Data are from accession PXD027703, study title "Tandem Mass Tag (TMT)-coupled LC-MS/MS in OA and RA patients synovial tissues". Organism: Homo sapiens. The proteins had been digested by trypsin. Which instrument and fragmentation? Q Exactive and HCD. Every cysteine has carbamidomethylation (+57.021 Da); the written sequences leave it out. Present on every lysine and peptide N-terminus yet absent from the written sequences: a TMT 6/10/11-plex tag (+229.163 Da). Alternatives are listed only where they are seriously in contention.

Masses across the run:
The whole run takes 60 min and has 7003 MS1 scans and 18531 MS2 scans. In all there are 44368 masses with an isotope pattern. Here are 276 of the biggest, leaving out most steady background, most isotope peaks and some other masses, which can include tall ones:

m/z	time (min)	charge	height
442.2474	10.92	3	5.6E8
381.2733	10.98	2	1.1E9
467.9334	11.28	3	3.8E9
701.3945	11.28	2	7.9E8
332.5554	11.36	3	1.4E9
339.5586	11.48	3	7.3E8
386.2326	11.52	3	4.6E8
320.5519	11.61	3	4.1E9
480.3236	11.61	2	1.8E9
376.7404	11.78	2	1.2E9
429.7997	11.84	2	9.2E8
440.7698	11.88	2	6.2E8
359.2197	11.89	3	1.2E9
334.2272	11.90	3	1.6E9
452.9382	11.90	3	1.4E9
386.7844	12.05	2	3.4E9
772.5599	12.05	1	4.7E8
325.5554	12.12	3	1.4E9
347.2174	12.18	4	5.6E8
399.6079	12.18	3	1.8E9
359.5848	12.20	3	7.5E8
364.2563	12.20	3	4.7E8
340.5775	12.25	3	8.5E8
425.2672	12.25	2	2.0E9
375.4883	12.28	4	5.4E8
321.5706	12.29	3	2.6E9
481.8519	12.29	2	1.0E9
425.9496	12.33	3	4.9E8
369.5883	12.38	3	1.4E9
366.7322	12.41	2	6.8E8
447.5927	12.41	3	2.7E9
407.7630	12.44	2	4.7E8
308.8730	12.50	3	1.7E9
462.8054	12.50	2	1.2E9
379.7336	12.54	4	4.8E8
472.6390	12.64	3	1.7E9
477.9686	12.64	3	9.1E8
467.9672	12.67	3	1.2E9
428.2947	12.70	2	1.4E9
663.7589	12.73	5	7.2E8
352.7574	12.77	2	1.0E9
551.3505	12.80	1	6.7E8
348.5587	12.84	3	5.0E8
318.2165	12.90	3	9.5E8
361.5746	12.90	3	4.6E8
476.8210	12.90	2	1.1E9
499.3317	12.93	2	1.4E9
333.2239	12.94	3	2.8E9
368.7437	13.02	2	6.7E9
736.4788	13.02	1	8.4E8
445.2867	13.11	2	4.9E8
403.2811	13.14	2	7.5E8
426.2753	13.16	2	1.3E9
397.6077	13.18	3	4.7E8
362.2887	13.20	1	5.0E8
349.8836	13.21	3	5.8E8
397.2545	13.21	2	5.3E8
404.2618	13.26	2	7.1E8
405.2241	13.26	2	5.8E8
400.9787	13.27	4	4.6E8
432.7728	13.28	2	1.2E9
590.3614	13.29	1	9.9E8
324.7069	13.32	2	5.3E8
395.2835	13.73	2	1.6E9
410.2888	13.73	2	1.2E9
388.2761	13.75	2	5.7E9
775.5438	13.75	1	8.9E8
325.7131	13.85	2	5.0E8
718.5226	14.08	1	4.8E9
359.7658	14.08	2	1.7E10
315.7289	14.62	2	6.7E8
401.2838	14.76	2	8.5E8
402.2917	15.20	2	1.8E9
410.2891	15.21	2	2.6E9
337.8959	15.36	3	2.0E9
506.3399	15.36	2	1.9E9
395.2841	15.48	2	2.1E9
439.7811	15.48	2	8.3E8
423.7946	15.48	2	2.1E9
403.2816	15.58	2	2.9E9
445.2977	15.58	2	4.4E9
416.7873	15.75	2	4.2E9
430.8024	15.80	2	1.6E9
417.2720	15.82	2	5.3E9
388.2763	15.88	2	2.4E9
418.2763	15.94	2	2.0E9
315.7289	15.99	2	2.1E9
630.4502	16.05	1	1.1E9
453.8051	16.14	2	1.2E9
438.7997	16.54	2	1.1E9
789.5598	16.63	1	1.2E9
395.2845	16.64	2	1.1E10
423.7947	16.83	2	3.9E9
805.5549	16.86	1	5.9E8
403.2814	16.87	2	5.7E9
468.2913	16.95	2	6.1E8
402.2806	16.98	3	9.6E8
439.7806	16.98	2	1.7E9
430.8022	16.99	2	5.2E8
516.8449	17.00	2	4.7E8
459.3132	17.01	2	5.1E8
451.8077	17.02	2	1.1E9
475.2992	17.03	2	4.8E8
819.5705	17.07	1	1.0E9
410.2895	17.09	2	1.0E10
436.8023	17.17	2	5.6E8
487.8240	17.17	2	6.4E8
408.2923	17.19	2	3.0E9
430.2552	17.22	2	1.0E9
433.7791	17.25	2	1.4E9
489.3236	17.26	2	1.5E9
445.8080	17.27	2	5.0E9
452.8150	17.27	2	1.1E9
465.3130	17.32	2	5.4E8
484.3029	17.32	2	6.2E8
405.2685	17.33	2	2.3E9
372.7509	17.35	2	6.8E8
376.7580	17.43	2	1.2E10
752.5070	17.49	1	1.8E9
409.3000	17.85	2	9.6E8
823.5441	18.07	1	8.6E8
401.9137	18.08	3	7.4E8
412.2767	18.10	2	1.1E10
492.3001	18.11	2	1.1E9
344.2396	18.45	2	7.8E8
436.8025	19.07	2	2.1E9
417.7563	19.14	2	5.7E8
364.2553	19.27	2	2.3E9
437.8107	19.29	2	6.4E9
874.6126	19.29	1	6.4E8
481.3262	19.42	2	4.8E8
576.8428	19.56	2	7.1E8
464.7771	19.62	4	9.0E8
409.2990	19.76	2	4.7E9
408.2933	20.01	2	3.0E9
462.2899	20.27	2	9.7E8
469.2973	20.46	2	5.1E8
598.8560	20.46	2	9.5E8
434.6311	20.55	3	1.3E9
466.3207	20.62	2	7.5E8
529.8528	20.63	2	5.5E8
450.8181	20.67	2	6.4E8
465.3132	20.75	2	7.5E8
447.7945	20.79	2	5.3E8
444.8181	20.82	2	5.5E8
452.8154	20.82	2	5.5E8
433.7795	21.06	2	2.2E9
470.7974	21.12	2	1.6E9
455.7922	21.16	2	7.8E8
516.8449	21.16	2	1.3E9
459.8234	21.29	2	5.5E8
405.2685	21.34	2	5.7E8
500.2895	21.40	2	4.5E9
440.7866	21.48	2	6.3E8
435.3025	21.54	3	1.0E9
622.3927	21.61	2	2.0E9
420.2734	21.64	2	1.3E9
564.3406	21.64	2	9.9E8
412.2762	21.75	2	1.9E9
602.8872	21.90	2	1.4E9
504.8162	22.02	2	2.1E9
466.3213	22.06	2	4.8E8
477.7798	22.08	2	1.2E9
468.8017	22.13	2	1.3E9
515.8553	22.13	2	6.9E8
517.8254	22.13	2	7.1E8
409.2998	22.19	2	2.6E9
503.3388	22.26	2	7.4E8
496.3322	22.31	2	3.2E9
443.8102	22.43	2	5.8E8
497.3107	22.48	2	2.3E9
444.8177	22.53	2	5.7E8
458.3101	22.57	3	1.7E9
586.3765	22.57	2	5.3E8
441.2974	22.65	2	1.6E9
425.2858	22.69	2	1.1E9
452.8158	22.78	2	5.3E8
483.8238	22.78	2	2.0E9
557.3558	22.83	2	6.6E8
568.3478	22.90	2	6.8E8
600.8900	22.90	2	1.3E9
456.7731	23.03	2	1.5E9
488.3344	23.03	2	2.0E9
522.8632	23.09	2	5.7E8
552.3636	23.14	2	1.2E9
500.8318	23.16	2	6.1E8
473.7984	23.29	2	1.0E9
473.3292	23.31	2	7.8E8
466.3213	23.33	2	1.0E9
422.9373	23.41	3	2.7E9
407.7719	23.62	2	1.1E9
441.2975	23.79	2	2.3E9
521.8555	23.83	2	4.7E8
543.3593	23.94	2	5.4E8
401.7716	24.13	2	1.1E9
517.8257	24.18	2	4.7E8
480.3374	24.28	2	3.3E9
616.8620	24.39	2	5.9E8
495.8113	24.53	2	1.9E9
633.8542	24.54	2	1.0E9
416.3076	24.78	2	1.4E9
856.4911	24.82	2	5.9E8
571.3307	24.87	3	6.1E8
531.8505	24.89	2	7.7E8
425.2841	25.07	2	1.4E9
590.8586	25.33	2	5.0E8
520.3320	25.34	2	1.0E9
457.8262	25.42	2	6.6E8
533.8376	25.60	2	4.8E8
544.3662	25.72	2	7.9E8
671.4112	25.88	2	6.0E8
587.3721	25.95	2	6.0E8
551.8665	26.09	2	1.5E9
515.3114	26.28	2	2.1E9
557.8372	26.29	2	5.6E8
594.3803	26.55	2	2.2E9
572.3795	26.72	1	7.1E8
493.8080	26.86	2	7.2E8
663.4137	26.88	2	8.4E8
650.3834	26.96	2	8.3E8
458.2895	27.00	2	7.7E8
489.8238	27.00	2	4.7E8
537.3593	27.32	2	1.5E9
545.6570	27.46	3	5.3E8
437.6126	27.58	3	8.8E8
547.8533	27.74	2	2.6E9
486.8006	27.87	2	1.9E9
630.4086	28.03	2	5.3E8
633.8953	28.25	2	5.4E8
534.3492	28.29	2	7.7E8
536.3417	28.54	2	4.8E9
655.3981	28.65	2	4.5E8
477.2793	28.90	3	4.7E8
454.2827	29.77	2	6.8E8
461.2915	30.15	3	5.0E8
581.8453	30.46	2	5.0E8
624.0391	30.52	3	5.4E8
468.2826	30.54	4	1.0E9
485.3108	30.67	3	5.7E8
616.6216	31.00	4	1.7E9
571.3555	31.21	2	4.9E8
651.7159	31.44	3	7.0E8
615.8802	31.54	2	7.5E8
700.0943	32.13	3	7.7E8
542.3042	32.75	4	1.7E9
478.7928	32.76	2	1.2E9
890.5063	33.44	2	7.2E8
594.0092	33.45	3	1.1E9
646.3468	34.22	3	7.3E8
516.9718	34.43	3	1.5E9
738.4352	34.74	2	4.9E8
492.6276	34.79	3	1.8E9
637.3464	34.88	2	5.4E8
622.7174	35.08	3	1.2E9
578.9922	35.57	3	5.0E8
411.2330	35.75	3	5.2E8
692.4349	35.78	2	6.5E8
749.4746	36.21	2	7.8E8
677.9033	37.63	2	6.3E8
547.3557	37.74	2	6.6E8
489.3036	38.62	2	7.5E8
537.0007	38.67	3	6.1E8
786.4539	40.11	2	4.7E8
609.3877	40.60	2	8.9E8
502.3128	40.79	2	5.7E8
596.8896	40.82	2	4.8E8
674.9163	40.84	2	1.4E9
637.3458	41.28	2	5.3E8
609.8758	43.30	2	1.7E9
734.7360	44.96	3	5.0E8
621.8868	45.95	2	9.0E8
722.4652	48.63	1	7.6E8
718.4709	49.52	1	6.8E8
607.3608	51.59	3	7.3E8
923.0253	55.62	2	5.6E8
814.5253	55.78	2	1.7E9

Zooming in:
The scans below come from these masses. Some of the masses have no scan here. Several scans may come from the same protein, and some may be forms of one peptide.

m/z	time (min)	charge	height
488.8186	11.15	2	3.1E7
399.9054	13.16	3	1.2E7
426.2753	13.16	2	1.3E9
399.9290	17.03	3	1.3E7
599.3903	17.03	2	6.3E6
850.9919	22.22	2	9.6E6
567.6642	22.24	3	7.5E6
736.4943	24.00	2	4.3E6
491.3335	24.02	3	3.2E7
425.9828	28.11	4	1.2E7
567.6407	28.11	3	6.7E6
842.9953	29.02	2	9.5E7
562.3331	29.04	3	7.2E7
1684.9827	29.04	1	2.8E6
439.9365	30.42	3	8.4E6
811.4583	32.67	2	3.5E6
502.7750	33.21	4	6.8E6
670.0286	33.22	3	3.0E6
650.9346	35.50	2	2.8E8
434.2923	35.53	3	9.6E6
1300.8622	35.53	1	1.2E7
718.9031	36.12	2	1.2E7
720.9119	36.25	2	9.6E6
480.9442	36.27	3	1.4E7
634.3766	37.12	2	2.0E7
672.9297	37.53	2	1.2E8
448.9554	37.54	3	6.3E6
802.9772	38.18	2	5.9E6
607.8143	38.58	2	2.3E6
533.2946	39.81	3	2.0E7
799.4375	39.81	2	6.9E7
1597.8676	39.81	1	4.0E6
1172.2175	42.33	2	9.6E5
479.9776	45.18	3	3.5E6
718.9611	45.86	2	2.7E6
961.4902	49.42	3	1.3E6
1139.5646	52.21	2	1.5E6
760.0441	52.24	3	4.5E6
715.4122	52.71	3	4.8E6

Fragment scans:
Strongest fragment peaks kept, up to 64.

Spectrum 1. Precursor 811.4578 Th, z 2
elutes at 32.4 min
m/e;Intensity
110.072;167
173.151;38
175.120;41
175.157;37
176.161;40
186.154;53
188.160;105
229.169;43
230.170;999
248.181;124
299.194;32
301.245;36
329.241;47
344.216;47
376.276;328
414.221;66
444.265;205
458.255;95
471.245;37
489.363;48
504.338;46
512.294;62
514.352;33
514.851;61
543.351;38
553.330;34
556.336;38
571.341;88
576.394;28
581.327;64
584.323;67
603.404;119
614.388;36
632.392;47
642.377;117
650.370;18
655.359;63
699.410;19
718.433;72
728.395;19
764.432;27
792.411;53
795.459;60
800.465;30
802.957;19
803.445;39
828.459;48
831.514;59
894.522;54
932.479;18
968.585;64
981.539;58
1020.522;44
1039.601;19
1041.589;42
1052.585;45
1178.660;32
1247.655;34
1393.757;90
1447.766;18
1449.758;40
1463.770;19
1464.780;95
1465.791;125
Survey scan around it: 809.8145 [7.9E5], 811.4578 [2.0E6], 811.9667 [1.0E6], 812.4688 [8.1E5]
Fragment matches:
m/z 110.072: immonium H
m/z 230.170: tag ion
m/z 301.245: a1
m/z 329.241: b1
m/z 376.276: y1
m/z 444.265: b2
m/z 512.294: y7-H2O^2+
m/z 553.330: a3
m/z 576.394: y3
m/z 581.327: b3
m/z 728.395: b4
m/z 802.957: precursor-NH3^2+
m/z 894.522: y6
m/z 932.479: b6
m/z 1041.589: y7
m/z 1178.660: y8
Peptide: VDHFGFNTVK (0.99)

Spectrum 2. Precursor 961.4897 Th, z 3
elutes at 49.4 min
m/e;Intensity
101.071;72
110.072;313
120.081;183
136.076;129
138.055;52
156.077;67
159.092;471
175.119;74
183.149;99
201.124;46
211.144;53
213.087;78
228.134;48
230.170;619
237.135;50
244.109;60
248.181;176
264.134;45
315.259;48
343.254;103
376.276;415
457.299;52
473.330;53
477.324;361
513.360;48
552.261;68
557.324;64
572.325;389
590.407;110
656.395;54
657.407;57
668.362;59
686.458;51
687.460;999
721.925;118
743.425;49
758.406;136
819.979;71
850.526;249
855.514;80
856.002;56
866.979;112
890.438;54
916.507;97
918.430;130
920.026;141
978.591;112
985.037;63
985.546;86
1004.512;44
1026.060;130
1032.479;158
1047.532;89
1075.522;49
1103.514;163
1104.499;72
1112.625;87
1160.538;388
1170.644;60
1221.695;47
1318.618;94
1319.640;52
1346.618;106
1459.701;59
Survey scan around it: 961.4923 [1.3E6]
Fragment matches:
m/z 101.071: immonium Q
m/z 136.076: immonium Y
m/z 159.092: immonium W
m/z 183.149: int(PI-CO)
m/z 201.124: int(LS)
m/z 211.144: int(PI)
m/z 228.134: int(VQ)
m/z 230.170: tag ion
m/z 244.109: int(GW)
m/z 376.276: y1
m/z 457.299: b3
m/z 477.324: y2
m/z 572.325: b4
m/z 590.407: y3
m/z 687.460: y4
m/z 758.406: b5
m/z 850.526: y5
m/z 890.438: a6
m/z 918.430: b6
m/z 978.591: y6
m/z 1032.479: b7
m/z 1075.522: a8
m/z 1103.514: b8
m/z 1160.538: b9
m/z 1221.695: y9
m/z 1318.618: a10
m/z 1346.618: b10
m/z 1459.701: b11
Peptide: GGLDWCNAGWLSDGSVQYPITK (0.99)

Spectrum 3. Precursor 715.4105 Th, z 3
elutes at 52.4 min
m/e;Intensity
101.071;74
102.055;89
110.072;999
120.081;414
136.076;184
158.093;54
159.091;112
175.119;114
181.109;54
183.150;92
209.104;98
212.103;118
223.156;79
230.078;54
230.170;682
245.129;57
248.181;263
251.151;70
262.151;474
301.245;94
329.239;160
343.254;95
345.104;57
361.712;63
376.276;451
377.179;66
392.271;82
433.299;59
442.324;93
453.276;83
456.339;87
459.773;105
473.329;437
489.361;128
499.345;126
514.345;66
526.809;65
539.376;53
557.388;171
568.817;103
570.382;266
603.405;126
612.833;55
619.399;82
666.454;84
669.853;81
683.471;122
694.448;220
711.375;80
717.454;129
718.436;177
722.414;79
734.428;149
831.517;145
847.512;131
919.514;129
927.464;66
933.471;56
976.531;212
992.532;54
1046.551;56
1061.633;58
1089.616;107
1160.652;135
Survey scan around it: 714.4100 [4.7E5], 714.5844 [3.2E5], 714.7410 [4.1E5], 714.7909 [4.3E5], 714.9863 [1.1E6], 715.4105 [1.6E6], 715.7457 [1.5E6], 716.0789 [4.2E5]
Fragment matches: no ion series assigned
Peptide: unidentified

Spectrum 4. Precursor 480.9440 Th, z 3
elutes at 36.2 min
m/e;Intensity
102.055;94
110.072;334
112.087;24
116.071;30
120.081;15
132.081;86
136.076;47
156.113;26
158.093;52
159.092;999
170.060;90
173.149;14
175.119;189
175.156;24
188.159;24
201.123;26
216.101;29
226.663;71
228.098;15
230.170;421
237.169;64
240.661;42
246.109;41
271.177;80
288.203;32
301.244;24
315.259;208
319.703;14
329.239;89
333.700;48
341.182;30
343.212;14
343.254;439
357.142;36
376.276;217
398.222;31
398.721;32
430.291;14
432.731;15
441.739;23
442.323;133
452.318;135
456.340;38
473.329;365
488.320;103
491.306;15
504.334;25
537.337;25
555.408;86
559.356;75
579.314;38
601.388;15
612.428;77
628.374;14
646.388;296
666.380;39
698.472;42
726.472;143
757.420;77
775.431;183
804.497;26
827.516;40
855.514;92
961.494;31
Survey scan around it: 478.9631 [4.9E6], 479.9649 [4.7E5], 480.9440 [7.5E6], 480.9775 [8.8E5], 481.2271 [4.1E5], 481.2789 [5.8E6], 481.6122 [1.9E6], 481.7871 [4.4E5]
Fragment matches:
m/z 102.055: immonium E
m/z 110.072: immonium H
m/z 112.087: immonium R-NH3
m/z 158.093: y1-NH3
m/z 159.092: immonium W
m/z 175.119: y1
m/z 201.123: int(SL)
m/z 228.098: int(SAS-H2O)
m/z 230.170: tag ion
m/z 240.661: b2^2+
m/z 246.109: int(SAS)
m/z 271.177: y2-NH3
m/z 288.203: y2
m/z 315.259: a1
m/z 333.700: b3^2+
m/z 343.254: b1
m/z 398.222: b4^2+
m/z 432.731: b5-H2O^2+
m/z 441.739: b5^2+
m/z 452.318: a2
m/z 488.320: y4
m/z 559.356: y5
m/z 628.374: y6-H2O
m/z 646.388: y6
m/z 757.420: y7-H2O
m/z 775.431: y7
Peptide: IHWESASLLR (0.99)

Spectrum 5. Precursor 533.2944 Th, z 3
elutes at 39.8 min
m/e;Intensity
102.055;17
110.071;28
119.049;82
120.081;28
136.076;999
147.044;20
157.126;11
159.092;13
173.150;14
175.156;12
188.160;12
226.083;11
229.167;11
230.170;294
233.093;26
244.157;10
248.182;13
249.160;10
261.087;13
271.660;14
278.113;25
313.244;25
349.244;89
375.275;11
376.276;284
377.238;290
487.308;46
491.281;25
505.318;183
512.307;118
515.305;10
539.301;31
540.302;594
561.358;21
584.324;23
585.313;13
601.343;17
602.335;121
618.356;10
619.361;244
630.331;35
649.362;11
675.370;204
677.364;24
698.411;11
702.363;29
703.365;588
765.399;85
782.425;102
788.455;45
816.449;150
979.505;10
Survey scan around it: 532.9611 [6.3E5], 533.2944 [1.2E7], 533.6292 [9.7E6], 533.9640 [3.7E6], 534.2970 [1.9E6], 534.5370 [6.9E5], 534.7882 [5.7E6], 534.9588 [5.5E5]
Fragment matches:
m/z 102.055: immonium E
m/z 120.081: immonium F
m/z 136.076: immonium Y
m/z 230.170: tag ion
m/z 244.157: y2-H2O^2+
m/z 278.113: int(YN)
m/z 349.244: a1
m/z 376.276: y1
m/z 377.238: b1
m/z 487.308: y2-H2O
m/z 505.318: y2
m/z 512.307: a2
m/z 540.302: b2
m/z 602.335: y3-NH3
m/z 619.361: y3
m/z 675.370: a3
m/z 703.365: b3
m/z 765.399: y4-NH3
m/z 782.425: y4
m/z 788.455: a4
m/z 816.449: b4
m/z 979.505: b5
Peptide: FYYIYNEK (0.99)

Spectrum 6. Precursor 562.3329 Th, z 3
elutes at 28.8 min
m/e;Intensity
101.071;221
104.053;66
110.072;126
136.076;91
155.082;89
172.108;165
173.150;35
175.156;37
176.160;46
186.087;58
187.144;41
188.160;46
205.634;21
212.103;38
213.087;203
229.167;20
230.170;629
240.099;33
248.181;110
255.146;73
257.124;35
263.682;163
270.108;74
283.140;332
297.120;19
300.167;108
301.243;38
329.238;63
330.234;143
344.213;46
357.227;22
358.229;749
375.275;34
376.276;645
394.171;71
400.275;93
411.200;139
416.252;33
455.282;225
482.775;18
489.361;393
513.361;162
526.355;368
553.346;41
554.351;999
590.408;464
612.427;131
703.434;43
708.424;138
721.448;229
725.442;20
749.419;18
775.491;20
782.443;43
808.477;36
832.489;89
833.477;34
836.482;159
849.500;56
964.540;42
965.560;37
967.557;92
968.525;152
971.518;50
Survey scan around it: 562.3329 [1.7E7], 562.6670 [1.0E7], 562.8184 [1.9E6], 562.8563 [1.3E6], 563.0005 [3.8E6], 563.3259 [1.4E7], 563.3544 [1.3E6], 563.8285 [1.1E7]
Fragment matches:
m/z 101.071: immonium Q
m/z 104.053: immonium M
m/z 155.082: int(PG)
m/z 186.087: int(GQ)
m/z 230.170: tag ion
m/z 257.124: int(QQ)
m/z 283.140: int(PGQ)
m/z 330.234: a1
m/z 358.229: b1
m/z 376.276: y1
m/z 411.200: int(PGQQ)
m/z 416.252: y5-H2O^2+
m/z 455.282: b2
m/z 489.361: y2
m/z 526.355: a3
m/z 554.351: b3
m/z 590.408: y3
m/z 703.434: y4-H2O
m/z 708.424: b5
m/z 721.448: y4
m/z 836.482: b6
m/z 849.500: y5
m/z 964.540: b7
Peptide: QPVPGQQMTLK (0.99)

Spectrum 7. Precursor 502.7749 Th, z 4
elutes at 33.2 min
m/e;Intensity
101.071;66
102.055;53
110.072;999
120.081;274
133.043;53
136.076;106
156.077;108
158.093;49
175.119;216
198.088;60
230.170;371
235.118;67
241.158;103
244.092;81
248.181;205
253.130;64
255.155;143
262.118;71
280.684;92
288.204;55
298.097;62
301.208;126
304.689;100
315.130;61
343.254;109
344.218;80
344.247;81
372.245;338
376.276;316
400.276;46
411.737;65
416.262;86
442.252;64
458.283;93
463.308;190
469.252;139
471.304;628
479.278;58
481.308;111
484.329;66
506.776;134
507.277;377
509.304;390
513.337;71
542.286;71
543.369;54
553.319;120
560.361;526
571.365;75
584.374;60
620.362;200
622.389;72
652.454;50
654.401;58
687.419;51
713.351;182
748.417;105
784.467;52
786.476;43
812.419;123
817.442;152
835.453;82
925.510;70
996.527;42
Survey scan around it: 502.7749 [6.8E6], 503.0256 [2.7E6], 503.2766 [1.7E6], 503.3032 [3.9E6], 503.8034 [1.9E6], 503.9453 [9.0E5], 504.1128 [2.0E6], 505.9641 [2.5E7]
Fragment matches:
m/z 101.071: immonium Q
m/z 102.055: immonium E
m/z 110.072: immonium H
m/z 120.081: immonium F
m/z 133.043: immonium C(cam)
m/z 158.093: y1-NH3
m/z 175.119: y1
m/z 230.170: tag ion
m/z 244.092: int(NE)
m/z 255.155: b3^2+
m/z 262.118: int(FN)
m/z 288.204: y2
m/z 298.097: int(CH)
m/z 301.208: b1
m/z 315.130: int(NEA)
m/z 344.247: a2
m/z 372.245: b2
m/z 416.262: y3
m/z 442.252: b6^2+
m/z 481.308: a3
m/z 506.776: b7^2+
m/z 509.304: b3
m/z 542.286: b8^2+
m/z 553.319: y4
m/z 622.389: b4
m/z 713.351: y5
m/z 812.419: y6
m/z 925.510: y7
Peptide: AAHIFNEALVCHQIR (0.99)

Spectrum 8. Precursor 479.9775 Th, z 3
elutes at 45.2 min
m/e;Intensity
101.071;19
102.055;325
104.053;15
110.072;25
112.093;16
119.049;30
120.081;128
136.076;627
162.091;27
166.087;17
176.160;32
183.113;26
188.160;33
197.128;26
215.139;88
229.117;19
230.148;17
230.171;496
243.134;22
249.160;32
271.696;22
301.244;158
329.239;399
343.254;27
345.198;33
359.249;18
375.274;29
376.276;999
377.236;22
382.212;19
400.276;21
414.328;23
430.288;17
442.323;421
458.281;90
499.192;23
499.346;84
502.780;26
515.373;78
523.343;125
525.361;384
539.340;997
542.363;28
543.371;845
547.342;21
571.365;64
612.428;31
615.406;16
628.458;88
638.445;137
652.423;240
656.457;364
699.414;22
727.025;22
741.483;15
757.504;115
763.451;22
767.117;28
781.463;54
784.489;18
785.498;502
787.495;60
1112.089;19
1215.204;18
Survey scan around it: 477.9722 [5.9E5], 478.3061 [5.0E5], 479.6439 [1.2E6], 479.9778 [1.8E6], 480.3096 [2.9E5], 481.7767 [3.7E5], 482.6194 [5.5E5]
Fragment matches:
m/z 102.055: immonium E
m/z 136.076: immonium Y
m/z 197.128: int(LT-H2O)
m/z 215.139: int(LT)
m/z 230.171: tag ion
m/z 243.134: int(LE)
m/z 301.244: a1
m/z 329.239: b1
m/z 359.249: y1-NH3
m/z 376.276: y1
m/z 414.328: a2
m/z 442.323: b2
m/z 515.373: a3
m/z 525.361: b3-H2O
m/z 539.340: y2
m/z 543.371: b3
m/z 628.458: a4
m/z 638.445: b4-H2O
m/z 652.423: y3
m/z 656.457: b4
m/z 757.504: a5
m/z 763.451: y4-H2O
m/z 781.463: y4
m/z 785.498: b5
Peptide: VLTLELYK picked at isotope +1 (0.99)

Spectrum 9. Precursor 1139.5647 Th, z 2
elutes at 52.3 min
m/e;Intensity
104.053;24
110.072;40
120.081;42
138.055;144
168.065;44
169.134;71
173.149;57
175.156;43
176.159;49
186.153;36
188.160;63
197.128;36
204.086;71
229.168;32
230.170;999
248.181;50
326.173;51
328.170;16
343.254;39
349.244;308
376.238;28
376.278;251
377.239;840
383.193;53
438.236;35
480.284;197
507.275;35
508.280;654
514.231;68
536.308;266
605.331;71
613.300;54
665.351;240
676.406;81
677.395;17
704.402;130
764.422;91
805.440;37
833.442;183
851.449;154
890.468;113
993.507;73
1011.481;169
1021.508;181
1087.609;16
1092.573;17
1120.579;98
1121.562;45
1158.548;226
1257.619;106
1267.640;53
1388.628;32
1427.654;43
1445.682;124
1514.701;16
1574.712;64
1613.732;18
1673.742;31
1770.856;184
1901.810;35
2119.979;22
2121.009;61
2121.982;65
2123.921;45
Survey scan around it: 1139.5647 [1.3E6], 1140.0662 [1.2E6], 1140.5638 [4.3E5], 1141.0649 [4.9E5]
Fragment matches:
m/z 104.053: immonium M
m/z 120.081: immonium F
m/z 169.134: int(PV-CO)
m/z 197.128: int(PV)
m/z 230.170: tag ion
m/z 326.173: int(PVE)
m/z 328.170: int(MPV)
m/z 349.244: a1
m/z 376.278: y1
m/z 377.239: b1
m/z 383.193: int(PVEG)
m/z 480.284: a2
m/z 508.280: b2
m/z 514.231: int(PVEGM)
m/z 536.308: y2
m/z 605.331: b3
m/z 613.300: int(PVEGMV)
m/z 665.351: y3
m/z 676.406: a4
m/z 704.402: b4
m/z 764.422: y4
m/z 833.442: b5
m/z 851.449: y5
m/z 890.468: b6
m/z 993.507: a7
m/z 1011.481: y6
m/z 1021.508: b7
m/z 1092.573: a8
m/z 1120.579: b8
m/z 1158.548: y7
m/z 1257.619: y8
m/z 1267.640: b9
m/z 1445.682: y10
m/z 1514.701: b11
m/z 1574.712: y11
m/z 1770.856: y13
Peptide: FMPVEGMVFCSVECK (0.99)

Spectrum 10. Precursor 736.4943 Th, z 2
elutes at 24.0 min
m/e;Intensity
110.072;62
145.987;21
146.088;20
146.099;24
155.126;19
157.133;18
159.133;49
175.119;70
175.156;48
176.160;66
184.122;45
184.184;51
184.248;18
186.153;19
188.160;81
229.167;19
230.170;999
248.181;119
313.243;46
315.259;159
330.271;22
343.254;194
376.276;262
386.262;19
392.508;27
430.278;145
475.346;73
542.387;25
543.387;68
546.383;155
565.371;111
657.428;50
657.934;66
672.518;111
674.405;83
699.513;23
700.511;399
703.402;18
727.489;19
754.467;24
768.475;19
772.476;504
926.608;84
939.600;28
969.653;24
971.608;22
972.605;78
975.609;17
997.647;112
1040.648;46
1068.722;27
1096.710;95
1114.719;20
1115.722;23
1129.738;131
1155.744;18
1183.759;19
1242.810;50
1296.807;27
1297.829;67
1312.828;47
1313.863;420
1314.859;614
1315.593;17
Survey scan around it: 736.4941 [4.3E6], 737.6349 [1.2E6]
Fragment matches:
m/z 230.170: tag ion
m/z 315.259: a1
m/z 343.254: b1
m/z 376.276: y1
m/z 475.346: y2
m/z 546.383: y3
m/z 565.371: y6^2+
m/z 672.518: a2
m/z 700.511: b2
m/z 727.489: precursor-H2O^2+
m/z 754.467: y5-H2O
m/z 772.476: y5
m/z 926.608: b4
m/z 969.653: a5
m/z 997.647: b5
m/z 1068.722: a6
m/z 1096.710: b6
m/z 1129.738: y6
Peptide: IKPEAVK (0.95)

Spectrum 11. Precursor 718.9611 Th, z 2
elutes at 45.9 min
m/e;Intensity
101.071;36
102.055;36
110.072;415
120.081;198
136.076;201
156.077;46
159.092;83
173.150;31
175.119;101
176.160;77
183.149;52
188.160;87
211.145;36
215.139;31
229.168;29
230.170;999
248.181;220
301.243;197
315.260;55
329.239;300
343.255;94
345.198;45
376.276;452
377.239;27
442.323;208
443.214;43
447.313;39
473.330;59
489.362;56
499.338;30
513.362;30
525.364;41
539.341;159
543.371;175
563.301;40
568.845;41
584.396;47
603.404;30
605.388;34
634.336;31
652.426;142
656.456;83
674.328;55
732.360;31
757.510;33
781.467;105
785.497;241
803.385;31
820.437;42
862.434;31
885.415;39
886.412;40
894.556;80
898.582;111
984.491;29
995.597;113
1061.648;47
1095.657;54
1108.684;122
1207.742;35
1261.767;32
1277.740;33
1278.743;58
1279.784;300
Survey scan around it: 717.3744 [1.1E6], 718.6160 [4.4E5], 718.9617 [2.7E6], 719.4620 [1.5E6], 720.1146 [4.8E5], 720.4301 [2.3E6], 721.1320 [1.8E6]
Fragment matches:
m/z 102.055: immonium E
m/z 136.076: immonium Y
m/z 215.139: int(LT)
m/z 230.170: tag ion
m/z 301.243: a1
m/z 329.239: b1
m/z 376.276: y1
m/z 442.323: b2
m/z 525.364: b3-H2O
m/z 539.341: y2
m/z 543.371: b3
m/z 652.426: y3
m/z 656.456: b4
m/z 781.467: y4
m/z 785.497: b5
m/z 894.556: y5
m/z 898.582: b6
m/z 995.597: y6
m/z 1061.648: b7
m/z 1108.684: y7
Peptide: VLTLELYK (0.99)

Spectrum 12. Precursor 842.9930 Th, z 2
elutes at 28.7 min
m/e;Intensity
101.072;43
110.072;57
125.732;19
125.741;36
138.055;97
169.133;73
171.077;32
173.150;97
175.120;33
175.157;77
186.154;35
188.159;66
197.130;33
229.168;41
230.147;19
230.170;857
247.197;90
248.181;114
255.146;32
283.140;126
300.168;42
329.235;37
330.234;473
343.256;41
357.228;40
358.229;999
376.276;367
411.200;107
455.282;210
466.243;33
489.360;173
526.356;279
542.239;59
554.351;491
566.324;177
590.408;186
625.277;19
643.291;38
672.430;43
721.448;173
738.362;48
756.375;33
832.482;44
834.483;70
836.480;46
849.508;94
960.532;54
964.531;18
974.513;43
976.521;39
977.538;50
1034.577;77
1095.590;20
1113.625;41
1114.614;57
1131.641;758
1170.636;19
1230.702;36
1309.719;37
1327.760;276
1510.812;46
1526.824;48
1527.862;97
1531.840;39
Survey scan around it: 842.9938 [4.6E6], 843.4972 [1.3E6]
The same neutral mass as scan 6, at another charge and at about the same time. Recurring here: that scan's b2, b3, b6, y1, y2, y3, y4 and y5.
Fragment matches:
m/z 101.072: immonium Q
m/z 169.133: int(PV-CO)
m/z 197.130: int(PV)
m/z 230.170: tag ion
m/z 283.140: int(PGQ)
m/z 330.234: a1
m/z 358.229: b1
m/z 376.276: y1
m/z 411.200: int(PGQQ)
m/z 455.282: b2
m/z 489.360: y2
m/z 526.356: a3
m/z 542.239: int(PGQQM)
m/z 554.351: b3
m/z 566.324: y8^2+
m/z 590.408: y3
m/z 643.291: int(PGQQMT)
m/z 721.448: y4
m/z 832.482: y5-NH3
m/z 834.483: precursor-NH3^2+
m/z 836.480: b6
m/z 849.508: y5
m/z 960.532: y6-NH3
m/z 1095.590: b8
m/z 1113.625: y8-H2O
m/z 1114.614: y8-NH3
m/z 1131.641: y8
m/z 1230.702: y9
m/z 1309.719: b10
m/z 1327.760: y10
Peptide: QPVPGQQMTLK (0.99)

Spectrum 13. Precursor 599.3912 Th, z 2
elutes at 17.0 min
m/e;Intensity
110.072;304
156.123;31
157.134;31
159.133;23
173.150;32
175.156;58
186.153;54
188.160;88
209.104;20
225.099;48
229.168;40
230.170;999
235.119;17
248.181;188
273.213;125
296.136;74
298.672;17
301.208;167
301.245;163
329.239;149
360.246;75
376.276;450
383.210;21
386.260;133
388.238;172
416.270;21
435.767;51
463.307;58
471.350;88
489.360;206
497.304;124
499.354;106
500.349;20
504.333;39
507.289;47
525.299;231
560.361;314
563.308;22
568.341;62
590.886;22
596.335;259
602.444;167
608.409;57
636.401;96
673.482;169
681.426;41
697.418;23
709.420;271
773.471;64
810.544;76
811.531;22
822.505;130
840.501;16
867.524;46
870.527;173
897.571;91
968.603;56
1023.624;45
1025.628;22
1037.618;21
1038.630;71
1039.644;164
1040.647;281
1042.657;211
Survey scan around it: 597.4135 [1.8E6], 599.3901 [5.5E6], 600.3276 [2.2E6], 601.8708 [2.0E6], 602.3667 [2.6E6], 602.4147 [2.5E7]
Fragment matches:
m/z 110.072: immonium H
m/z 209.104: int(HA)
m/z 225.099: int(SH)
m/z 230.170: tag ion
m/z 273.213: a1
m/z 296.136: int(SHA)
m/z 298.672: b4^2+
m/z 301.208: b1
m/z 360.246: a2
m/z 376.276: y1
m/z 388.238: b2
m/z 471.350: y2-H2O
m/z 489.360: y2
m/z 497.304: a3
m/z 507.289: b3-H2O
m/z 525.299: b3
m/z 568.341: a4
m/z 596.335: b4
m/z 602.444: y3
m/z 673.482: y4
m/z 681.426: a5
m/z 709.420: b5
m/z 810.544: y5
m/z 822.505: b6
m/z 897.571: y6
Peptide: ASHALIK (0.99)

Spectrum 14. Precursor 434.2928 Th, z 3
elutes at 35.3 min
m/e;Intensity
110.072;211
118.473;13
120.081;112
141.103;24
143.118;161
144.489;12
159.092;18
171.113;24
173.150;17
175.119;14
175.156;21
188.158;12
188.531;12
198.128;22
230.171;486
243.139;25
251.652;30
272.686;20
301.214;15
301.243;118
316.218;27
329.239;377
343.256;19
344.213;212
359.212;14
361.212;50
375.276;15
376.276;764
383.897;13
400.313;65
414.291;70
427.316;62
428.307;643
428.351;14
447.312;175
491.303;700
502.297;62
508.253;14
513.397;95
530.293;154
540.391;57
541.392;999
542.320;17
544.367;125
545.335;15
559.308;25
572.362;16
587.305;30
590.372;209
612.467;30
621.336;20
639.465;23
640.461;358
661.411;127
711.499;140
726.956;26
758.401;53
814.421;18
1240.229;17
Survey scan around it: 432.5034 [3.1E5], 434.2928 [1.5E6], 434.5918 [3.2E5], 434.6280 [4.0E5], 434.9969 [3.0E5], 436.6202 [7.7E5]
Fragment matches:
m/z 143.118: int(VA-CO)
m/z 171.113: int(VA)
m/z 230.171: tag ion
m/z 301.243: a1
m/z 329.239: b1
m/z 376.276: y1
m/z 400.313: a2
m/z 428.307: b2
m/z 491.303: y2
m/z 513.397: a3
m/z 541.392: b3
m/z 572.362: y3-H2O
m/z 590.372: y3
m/z 612.467: a4
m/z 640.461: b4
m/z 661.411: y4
m/z 711.499: b5
Peptide: VVLVAVDK (0.99)

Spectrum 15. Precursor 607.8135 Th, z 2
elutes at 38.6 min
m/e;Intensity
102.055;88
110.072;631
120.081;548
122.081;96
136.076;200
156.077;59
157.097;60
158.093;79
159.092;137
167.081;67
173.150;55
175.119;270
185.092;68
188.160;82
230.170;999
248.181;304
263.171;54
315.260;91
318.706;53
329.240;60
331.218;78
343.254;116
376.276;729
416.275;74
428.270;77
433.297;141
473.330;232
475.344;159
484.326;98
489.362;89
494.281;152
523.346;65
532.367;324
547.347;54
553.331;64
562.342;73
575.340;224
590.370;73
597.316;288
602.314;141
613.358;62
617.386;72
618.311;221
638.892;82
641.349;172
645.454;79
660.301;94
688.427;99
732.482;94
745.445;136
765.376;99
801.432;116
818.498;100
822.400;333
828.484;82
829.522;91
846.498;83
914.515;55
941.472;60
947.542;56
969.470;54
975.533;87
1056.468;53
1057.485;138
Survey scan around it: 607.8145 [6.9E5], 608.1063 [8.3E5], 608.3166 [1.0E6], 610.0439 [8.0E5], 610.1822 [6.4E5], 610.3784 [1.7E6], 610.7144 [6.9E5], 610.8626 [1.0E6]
Fragment matches:
m/z 120.081: immonium F
m/z 158.093: y1-NH3
m/z 175.119: y1
m/z 230.170: tag ion
m/z 315.260: a1
m/z 343.254: b1
m/z 597.316: y5
m/z 618.311: b3
m/z 765.376: b4
m/z 822.400: b5
m/z 941.472: a6
m/z 969.470: b6
Peptide: LCDFGFAR (0.99)

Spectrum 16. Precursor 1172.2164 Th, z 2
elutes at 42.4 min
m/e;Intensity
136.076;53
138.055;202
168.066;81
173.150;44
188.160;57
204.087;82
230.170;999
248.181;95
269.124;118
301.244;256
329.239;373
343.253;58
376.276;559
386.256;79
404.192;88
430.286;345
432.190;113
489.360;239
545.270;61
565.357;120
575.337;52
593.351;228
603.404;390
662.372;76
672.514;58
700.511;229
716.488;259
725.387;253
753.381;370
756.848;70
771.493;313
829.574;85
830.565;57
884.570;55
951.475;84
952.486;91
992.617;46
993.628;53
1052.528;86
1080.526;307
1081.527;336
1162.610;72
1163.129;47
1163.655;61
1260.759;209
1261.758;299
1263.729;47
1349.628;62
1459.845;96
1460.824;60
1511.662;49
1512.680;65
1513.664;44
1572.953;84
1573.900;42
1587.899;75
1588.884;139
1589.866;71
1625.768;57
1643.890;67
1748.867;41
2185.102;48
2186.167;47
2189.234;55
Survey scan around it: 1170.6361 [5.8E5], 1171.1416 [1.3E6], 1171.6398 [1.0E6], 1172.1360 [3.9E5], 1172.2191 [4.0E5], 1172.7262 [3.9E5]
Fragment matches:
m/z 136.076: immonium Y
m/z 230.170: tag ion
m/z 343.253: b1
m/z 376.276: y1
m/z 489.360: y2
m/z 672.514: a2
m/z 700.511: b2
m/z 771.493: y5
m/z 884.570: y6
m/z 1459.845: b8
m/z 1572.953: b9
m/z 1643.890: y12
Peptide: LKPQYLEELPGQLK (0.90)

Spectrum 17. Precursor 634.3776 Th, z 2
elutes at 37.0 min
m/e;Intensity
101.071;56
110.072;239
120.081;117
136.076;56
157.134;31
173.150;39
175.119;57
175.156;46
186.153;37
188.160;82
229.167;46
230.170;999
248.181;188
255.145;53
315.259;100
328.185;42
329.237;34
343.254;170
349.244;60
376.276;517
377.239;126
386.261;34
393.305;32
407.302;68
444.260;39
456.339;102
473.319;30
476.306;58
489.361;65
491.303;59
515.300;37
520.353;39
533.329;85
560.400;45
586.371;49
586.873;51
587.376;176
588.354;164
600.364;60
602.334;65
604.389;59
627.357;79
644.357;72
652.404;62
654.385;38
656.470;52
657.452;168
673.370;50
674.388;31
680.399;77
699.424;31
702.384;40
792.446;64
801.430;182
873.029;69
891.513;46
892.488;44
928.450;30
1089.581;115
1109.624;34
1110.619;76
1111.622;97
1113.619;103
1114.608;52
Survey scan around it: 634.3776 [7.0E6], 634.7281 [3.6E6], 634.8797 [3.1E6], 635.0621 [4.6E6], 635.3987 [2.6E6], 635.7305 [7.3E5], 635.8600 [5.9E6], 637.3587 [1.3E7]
Fragment matches:
m/z 120.081: immonium F
m/z 230.170: tag ion
m/z 349.244: a1
m/z 376.276: y1
m/z 377.239: b1
m/z 476.306: b2
m/z 491.303: y2
m/z 533.329: b3
m/z 588.354: y3
m/z 652.404: a4
m/z 680.399: b4
m/z 792.446: y5
m/z 891.513: y6
Peptide: FVGFPDK (0.99)

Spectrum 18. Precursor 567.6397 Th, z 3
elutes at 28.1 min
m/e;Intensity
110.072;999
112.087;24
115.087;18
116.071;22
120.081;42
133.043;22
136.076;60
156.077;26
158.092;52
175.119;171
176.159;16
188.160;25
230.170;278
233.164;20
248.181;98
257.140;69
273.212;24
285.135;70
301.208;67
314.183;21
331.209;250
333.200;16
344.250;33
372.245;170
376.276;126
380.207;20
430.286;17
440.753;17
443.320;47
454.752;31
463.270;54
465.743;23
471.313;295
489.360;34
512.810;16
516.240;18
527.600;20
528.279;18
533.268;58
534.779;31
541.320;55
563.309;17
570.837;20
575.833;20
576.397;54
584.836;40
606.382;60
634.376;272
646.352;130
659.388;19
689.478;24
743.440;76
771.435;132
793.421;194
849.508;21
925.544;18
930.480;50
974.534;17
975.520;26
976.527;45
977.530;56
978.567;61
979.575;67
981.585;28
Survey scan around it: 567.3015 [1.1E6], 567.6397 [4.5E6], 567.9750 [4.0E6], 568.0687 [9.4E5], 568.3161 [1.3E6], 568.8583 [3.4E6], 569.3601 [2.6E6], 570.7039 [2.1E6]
Fragment matches:
m/z 110.072: immonium H
m/z 112.087: immonium R-NH3
m/z 120.081: immonium F
m/z 136.076: immonium Y
m/z 158.092: y1-NH3
m/z 175.119: y1
m/z 230.170: tag ion
m/z 257.140: int(HF-CO)
m/z 273.212: a1
m/z 285.135: int(HF)
m/z 301.208: b1
m/z 314.183: y3-NH3
m/z 331.209: y3
m/z 344.250: a2
m/z 372.245: b2
m/z 443.320: a3
m/z 454.752: b6^2+
m/z 465.743: y8^2+
m/z 471.313: b3
m/z 516.240: y5-NH3
m/z 528.279: b7^2+
m/z 533.268: y5
m/z 606.382: a4
m/z 634.376: b4
m/z 646.352: y6
m/z 743.440: a5
m/z 771.435: b5
m/z 793.421: y7
m/z 930.480: y8
Peptide: AAVYHHFISDGVR (0.99)

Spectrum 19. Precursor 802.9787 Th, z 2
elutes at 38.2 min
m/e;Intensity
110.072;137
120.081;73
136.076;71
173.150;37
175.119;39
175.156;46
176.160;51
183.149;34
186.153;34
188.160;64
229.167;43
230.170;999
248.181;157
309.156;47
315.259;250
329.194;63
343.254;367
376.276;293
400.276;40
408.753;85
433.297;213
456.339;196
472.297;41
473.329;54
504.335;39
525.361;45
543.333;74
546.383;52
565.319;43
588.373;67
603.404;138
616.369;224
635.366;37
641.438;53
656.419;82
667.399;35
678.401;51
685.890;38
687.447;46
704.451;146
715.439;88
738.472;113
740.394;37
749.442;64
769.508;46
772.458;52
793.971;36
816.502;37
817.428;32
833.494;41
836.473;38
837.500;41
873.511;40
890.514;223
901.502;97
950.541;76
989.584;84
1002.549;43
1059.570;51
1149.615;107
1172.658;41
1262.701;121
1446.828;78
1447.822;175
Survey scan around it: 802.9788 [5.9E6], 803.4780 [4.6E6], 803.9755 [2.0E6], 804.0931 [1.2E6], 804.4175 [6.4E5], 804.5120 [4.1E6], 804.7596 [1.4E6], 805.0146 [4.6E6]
Fragment matches:
m/z 230.170: tag ion
m/z 315.259: a1
m/z 343.254: b1
m/z 376.276: y1
m/z 433.297: y2
m/z 456.339: b2
m/z 546.383: y3
m/z 588.373: a3
m/z 603.404: y4
m/z 616.369: b3
m/z 687.447: a4
m/z 704.451: y5
m/z 715.439: b4
m/z 772.458: b5
m/z 793.971: precursor-H2O^2+
m/z 833.494: y6
m/z 873.511: a6
m/z 890.514: y7
m/z 901.502: b6
m/z 989.584: y8
m/z 1002.549: b7
m/z 1059.570: b8
m/z 1149.615: y9
m/z 1172.658: b9
m/z 1262.701: y10
Peptide: ILCVGETGIGK (0.60) / ILCVGETGLGK (0.40)
The I/L forms fit the peaks equally well.

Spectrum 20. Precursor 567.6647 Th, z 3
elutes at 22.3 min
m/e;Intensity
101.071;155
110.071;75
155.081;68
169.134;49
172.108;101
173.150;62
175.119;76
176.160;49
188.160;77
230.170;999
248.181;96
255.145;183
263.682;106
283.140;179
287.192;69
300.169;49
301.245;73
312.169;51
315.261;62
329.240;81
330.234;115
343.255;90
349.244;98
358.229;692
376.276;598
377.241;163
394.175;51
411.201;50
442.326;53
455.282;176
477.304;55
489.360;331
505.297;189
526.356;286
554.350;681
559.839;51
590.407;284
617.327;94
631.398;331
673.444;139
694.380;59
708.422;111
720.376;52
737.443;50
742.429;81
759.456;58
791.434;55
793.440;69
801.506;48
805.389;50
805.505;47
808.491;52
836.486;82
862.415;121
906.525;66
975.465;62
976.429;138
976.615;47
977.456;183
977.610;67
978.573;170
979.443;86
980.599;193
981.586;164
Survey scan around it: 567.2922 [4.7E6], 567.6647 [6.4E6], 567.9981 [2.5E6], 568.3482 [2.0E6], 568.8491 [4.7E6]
Compared with scan 6, the neutral mass is about 16.00 Da heavier. Recurring here: scan 6's b1, b2, b3, b5, b6, y1, y2 and y3. Moved by the same mass: scan 6's y4 to 737.443.
Fragment matches:
m/z 101.071: immonium Q
m/z 230.170: tag ion
m/z 283.140: int(PGQ)
m/z 287.192: y3-NH3^2+
m/z 330.234: a1
m/z 358.229: b1
m/z 376.276: y1
m/z 411.201: int(PGQQ)
m/z 455.282: b2
m/z 489.360: y2
m/z 526.356: a3
m/z 554.350: b3
m/z 590.407: y3
m/z 673.444: y4-CH4SO
m/z 708.422: b5
m/z 737.443: y4
m/z 801.506: y5-CH4SO
m/z 808.491: a6
m/z 836.486: b6
Peptide: QPVPGQQM[Oxidation]TLK (0.99)

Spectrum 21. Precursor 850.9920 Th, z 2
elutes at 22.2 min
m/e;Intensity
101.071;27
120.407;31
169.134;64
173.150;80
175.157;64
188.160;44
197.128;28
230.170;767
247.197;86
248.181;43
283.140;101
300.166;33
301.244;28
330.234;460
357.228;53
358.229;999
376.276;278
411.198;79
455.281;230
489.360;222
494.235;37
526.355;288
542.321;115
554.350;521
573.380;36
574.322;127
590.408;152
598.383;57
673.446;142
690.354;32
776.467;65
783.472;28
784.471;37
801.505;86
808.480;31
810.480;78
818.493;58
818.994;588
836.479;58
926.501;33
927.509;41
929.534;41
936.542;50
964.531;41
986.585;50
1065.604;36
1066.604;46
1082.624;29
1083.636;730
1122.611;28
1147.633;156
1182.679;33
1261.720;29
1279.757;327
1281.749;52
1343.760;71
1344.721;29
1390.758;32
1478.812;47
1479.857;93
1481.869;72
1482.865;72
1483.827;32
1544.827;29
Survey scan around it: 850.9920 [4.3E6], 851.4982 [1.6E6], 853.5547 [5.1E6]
The same neutral mass as scan 20, in a different charge state and at about the same time. Shared peaks include scan 20's b1, b2, b3, b6, y1, y2 and y3.
Fragment matches:
m/z 101.071: immonium Q
m/z 169.134: int(PV-CO)
m/z 197.128: int(PV)
m/z 230.170: tag ion
m/z 283.140: int(PGQ)
m/z 330.234: a1
m/z 358.229: b1
m/z 376.276: y1
m/z 411.198: int(PGQQ)
m/z 455.281: b2
m/z 489.360: y2
m/z 526.355: a3
m/z 542.321: y8-CH4SO^2+
m/z 554.350: b3
m/z 573.380: y3-NH3
m/z 574.322: y8^2+
m/z 590.408: y3
m/z 673.446: y4-CH4SO
m/z 801.505: y5-CH4SO
m/z 818.994: precursor-CH4SO^2+
m/z 836.479: b6
m/z 986.585: y7-CH4SO
m/z 1083.636: y8-CH4SO
m/z 1147.633: y8
m/z 1279.757: y10-CH4SO
m/z 1343.760: y10
Peptide: QPVPGQQM[Oxidation]TLK (0.99)

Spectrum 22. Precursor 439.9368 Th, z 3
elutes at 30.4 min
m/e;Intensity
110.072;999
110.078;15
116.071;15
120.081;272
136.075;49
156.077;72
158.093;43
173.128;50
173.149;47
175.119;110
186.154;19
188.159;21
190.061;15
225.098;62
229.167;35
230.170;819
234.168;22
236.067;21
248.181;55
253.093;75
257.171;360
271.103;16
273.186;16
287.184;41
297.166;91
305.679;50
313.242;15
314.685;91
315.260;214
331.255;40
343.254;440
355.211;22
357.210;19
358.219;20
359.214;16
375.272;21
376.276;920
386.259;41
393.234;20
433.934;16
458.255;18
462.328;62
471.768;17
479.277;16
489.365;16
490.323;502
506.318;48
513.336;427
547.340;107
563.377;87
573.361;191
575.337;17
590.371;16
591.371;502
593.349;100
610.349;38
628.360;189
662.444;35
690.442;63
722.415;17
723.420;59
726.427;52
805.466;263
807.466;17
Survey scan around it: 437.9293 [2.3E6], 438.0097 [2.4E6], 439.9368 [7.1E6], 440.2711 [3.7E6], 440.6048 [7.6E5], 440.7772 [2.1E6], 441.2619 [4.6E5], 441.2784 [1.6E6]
Fragment matches:
m/z 110.072: immonium H
m/z 120.081: immonium F
m/z 225.098: int(N[Deamidated]H-CO)
m/z 230.170: tag ion
m/z 253.093: int(N[Deamidated]H)
m/z 257.171: y2^2+
m/z 314.685: y3^2+
m/z 315.260: a1
m/z 343.254: b1
m/z 376.276: y1
m/z 433.934: precursor-H2O^3+
m/z 462.328: a2
m/z 471.768: b6^2+
m/z 479.277: y6-H2O^2+
m/z 490.323: b2
m/z 513.336: y2
m/z 563.377: a3
m/z 573.361: b3-H2O
m/z 591.371: b3
m/z 610.349: y3-H2O
m/z 628.360: y3
m/z 662.444: a4
m/z 690.442: b4
m/z 805.466: b5
Peptide: IFTVN[Deamidated]HK (0.99)

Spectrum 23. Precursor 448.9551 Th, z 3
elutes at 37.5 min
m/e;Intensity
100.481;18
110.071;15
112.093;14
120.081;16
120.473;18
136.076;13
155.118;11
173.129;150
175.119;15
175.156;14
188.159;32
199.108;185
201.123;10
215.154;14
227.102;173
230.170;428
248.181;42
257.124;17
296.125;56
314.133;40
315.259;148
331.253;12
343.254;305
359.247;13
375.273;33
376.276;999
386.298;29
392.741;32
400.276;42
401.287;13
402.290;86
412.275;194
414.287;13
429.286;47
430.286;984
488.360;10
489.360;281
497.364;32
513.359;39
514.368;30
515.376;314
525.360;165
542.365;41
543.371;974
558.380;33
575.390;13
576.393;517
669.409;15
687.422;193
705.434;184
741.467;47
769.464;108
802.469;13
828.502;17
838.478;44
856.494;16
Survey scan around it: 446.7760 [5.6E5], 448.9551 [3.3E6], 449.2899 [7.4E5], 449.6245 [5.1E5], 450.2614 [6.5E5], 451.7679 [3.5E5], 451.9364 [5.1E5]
Fragment matches:
m/z 173.129: int(SL-CO)
m/z 199.108: int(PE-CO)
m/z 201.123: int(SL)
m/z 227.102: int(PE)
m/z 230.170: tag ion
m/z 296.125: int(PES-H2O)
m/z 314.133: int(PES)
m/z 315.259: a1
m/z 343.254: b1
m/z 359.247: y1-NH3
m/z 376.276: y1
m/z 392.741: y5-H2O^2+
m/z 402.290: a2
m/z 412.275: b2-H2O
m/z 430.286: b2
m/z 489.360: y2
m/z 515.376: a3
m/z 525.360: b3-H2O
m/z 543.371: b3
m/z 558.380: y3-H2O
m/z 576.393: y3
m/z 687.422: y4-H2O
m/z 705.434: y4
m/z 741.467: a5
m/z 769.464: b5
m/z 828.502: a6
m/z 856.494: b6
Peptide: ISLPESLK (0.95)

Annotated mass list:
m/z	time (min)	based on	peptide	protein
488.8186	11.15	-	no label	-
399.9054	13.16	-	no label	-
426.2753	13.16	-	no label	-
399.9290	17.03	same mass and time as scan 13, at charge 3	ASHALIK	MYO1B
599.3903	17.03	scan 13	ASHALIK	MYO1B
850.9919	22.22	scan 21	QPVPGQQM[Oxidation]TLK	C3
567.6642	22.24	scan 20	QPVPGQQM[Oxidation]TLK	C3
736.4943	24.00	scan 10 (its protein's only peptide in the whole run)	IKPEAVK	CLC (rests on one peptide)
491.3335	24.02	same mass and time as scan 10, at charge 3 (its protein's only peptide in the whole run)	IKPEAVK	CLC (rests on one peptide)
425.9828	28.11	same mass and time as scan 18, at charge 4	AAVYHHFISDGVR	C3
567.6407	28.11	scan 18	AAVYHHFISDGVR	C3
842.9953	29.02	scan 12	QPVPGQQMTLK	C3
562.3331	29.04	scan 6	QPVPGQQMTLK	C3
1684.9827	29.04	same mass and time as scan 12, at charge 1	QPVPGQQMTLK	C3
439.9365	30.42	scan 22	IFTVN[Deamidated]HK	C3
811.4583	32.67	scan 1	VDHFGFNTVK	PRCP
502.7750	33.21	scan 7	AAHIFNEALVCHQIR	MYO1B
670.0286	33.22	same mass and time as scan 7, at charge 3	AAHIFNEALVCHQIR	MYO1B
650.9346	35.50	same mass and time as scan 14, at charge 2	VVLVAVDK	C3
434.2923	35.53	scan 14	VVLVAVDK	C3
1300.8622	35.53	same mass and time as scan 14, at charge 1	VVLVAVDK	C3
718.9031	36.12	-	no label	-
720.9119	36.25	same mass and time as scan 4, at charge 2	IHWESASLLR	C3
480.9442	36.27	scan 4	IHWESASLLR	C3
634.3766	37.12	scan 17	FVGFPDK	HAPLN1
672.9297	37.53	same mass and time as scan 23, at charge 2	ISLPESLK	C3 (or a close relative)
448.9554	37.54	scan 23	ISLPESLK	C3 (or a close relative)
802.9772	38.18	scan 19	ILCVGETGIGK (I or L uncertain)	SEPTIN11 (or a close relative)
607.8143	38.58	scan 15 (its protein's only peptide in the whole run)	LCDFGFAR	PRKD1 (or a close relative) (rests on one peptide)
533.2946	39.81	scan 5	FYYIYNEK	C3
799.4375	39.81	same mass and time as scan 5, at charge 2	FYYIYNEK	C3
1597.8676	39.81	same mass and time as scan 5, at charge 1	FYYIYNEK	C3
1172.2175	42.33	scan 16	LKPQYLEELPGQLK	GSTM3
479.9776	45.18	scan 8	VLTLELYK picked at isotope +1	CKM
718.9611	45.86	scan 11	VLTLELYK	CKM
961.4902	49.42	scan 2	GGLDWCNAGWLSDGSVQYPITK	HAPLN1
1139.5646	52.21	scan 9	FMPVEGMVFCSVECK	TES
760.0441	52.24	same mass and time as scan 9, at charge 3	FMPVEGMVFCSVECK	TES
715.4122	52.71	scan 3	no label	-

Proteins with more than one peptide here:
- Scans 2 and 17: 2 peptides of Hyaluronan and proteoglycan link protein 1 (HAPLN1, P10915). These scans cover residues 200-221 and 334-340 of its 354 residues.
- Scans 4, 5, 6, 12, 14, 18, 20, 21, 22 and 23: 7 peptides of Complement C3 (C3, P01024). These scans cover residues 149-155, 242-249, 282-289, 574-584, 593-600, 914-926 and 1311-1320 of its 1663 residues. 1 of the peptides could also come from a close relative.
- Scans 7 and 13: 2 peptides of Unconventional myosin-Ib (MYO1B, O43795). These scans cover residues 545-551 and 603-617 of its 1136 residues.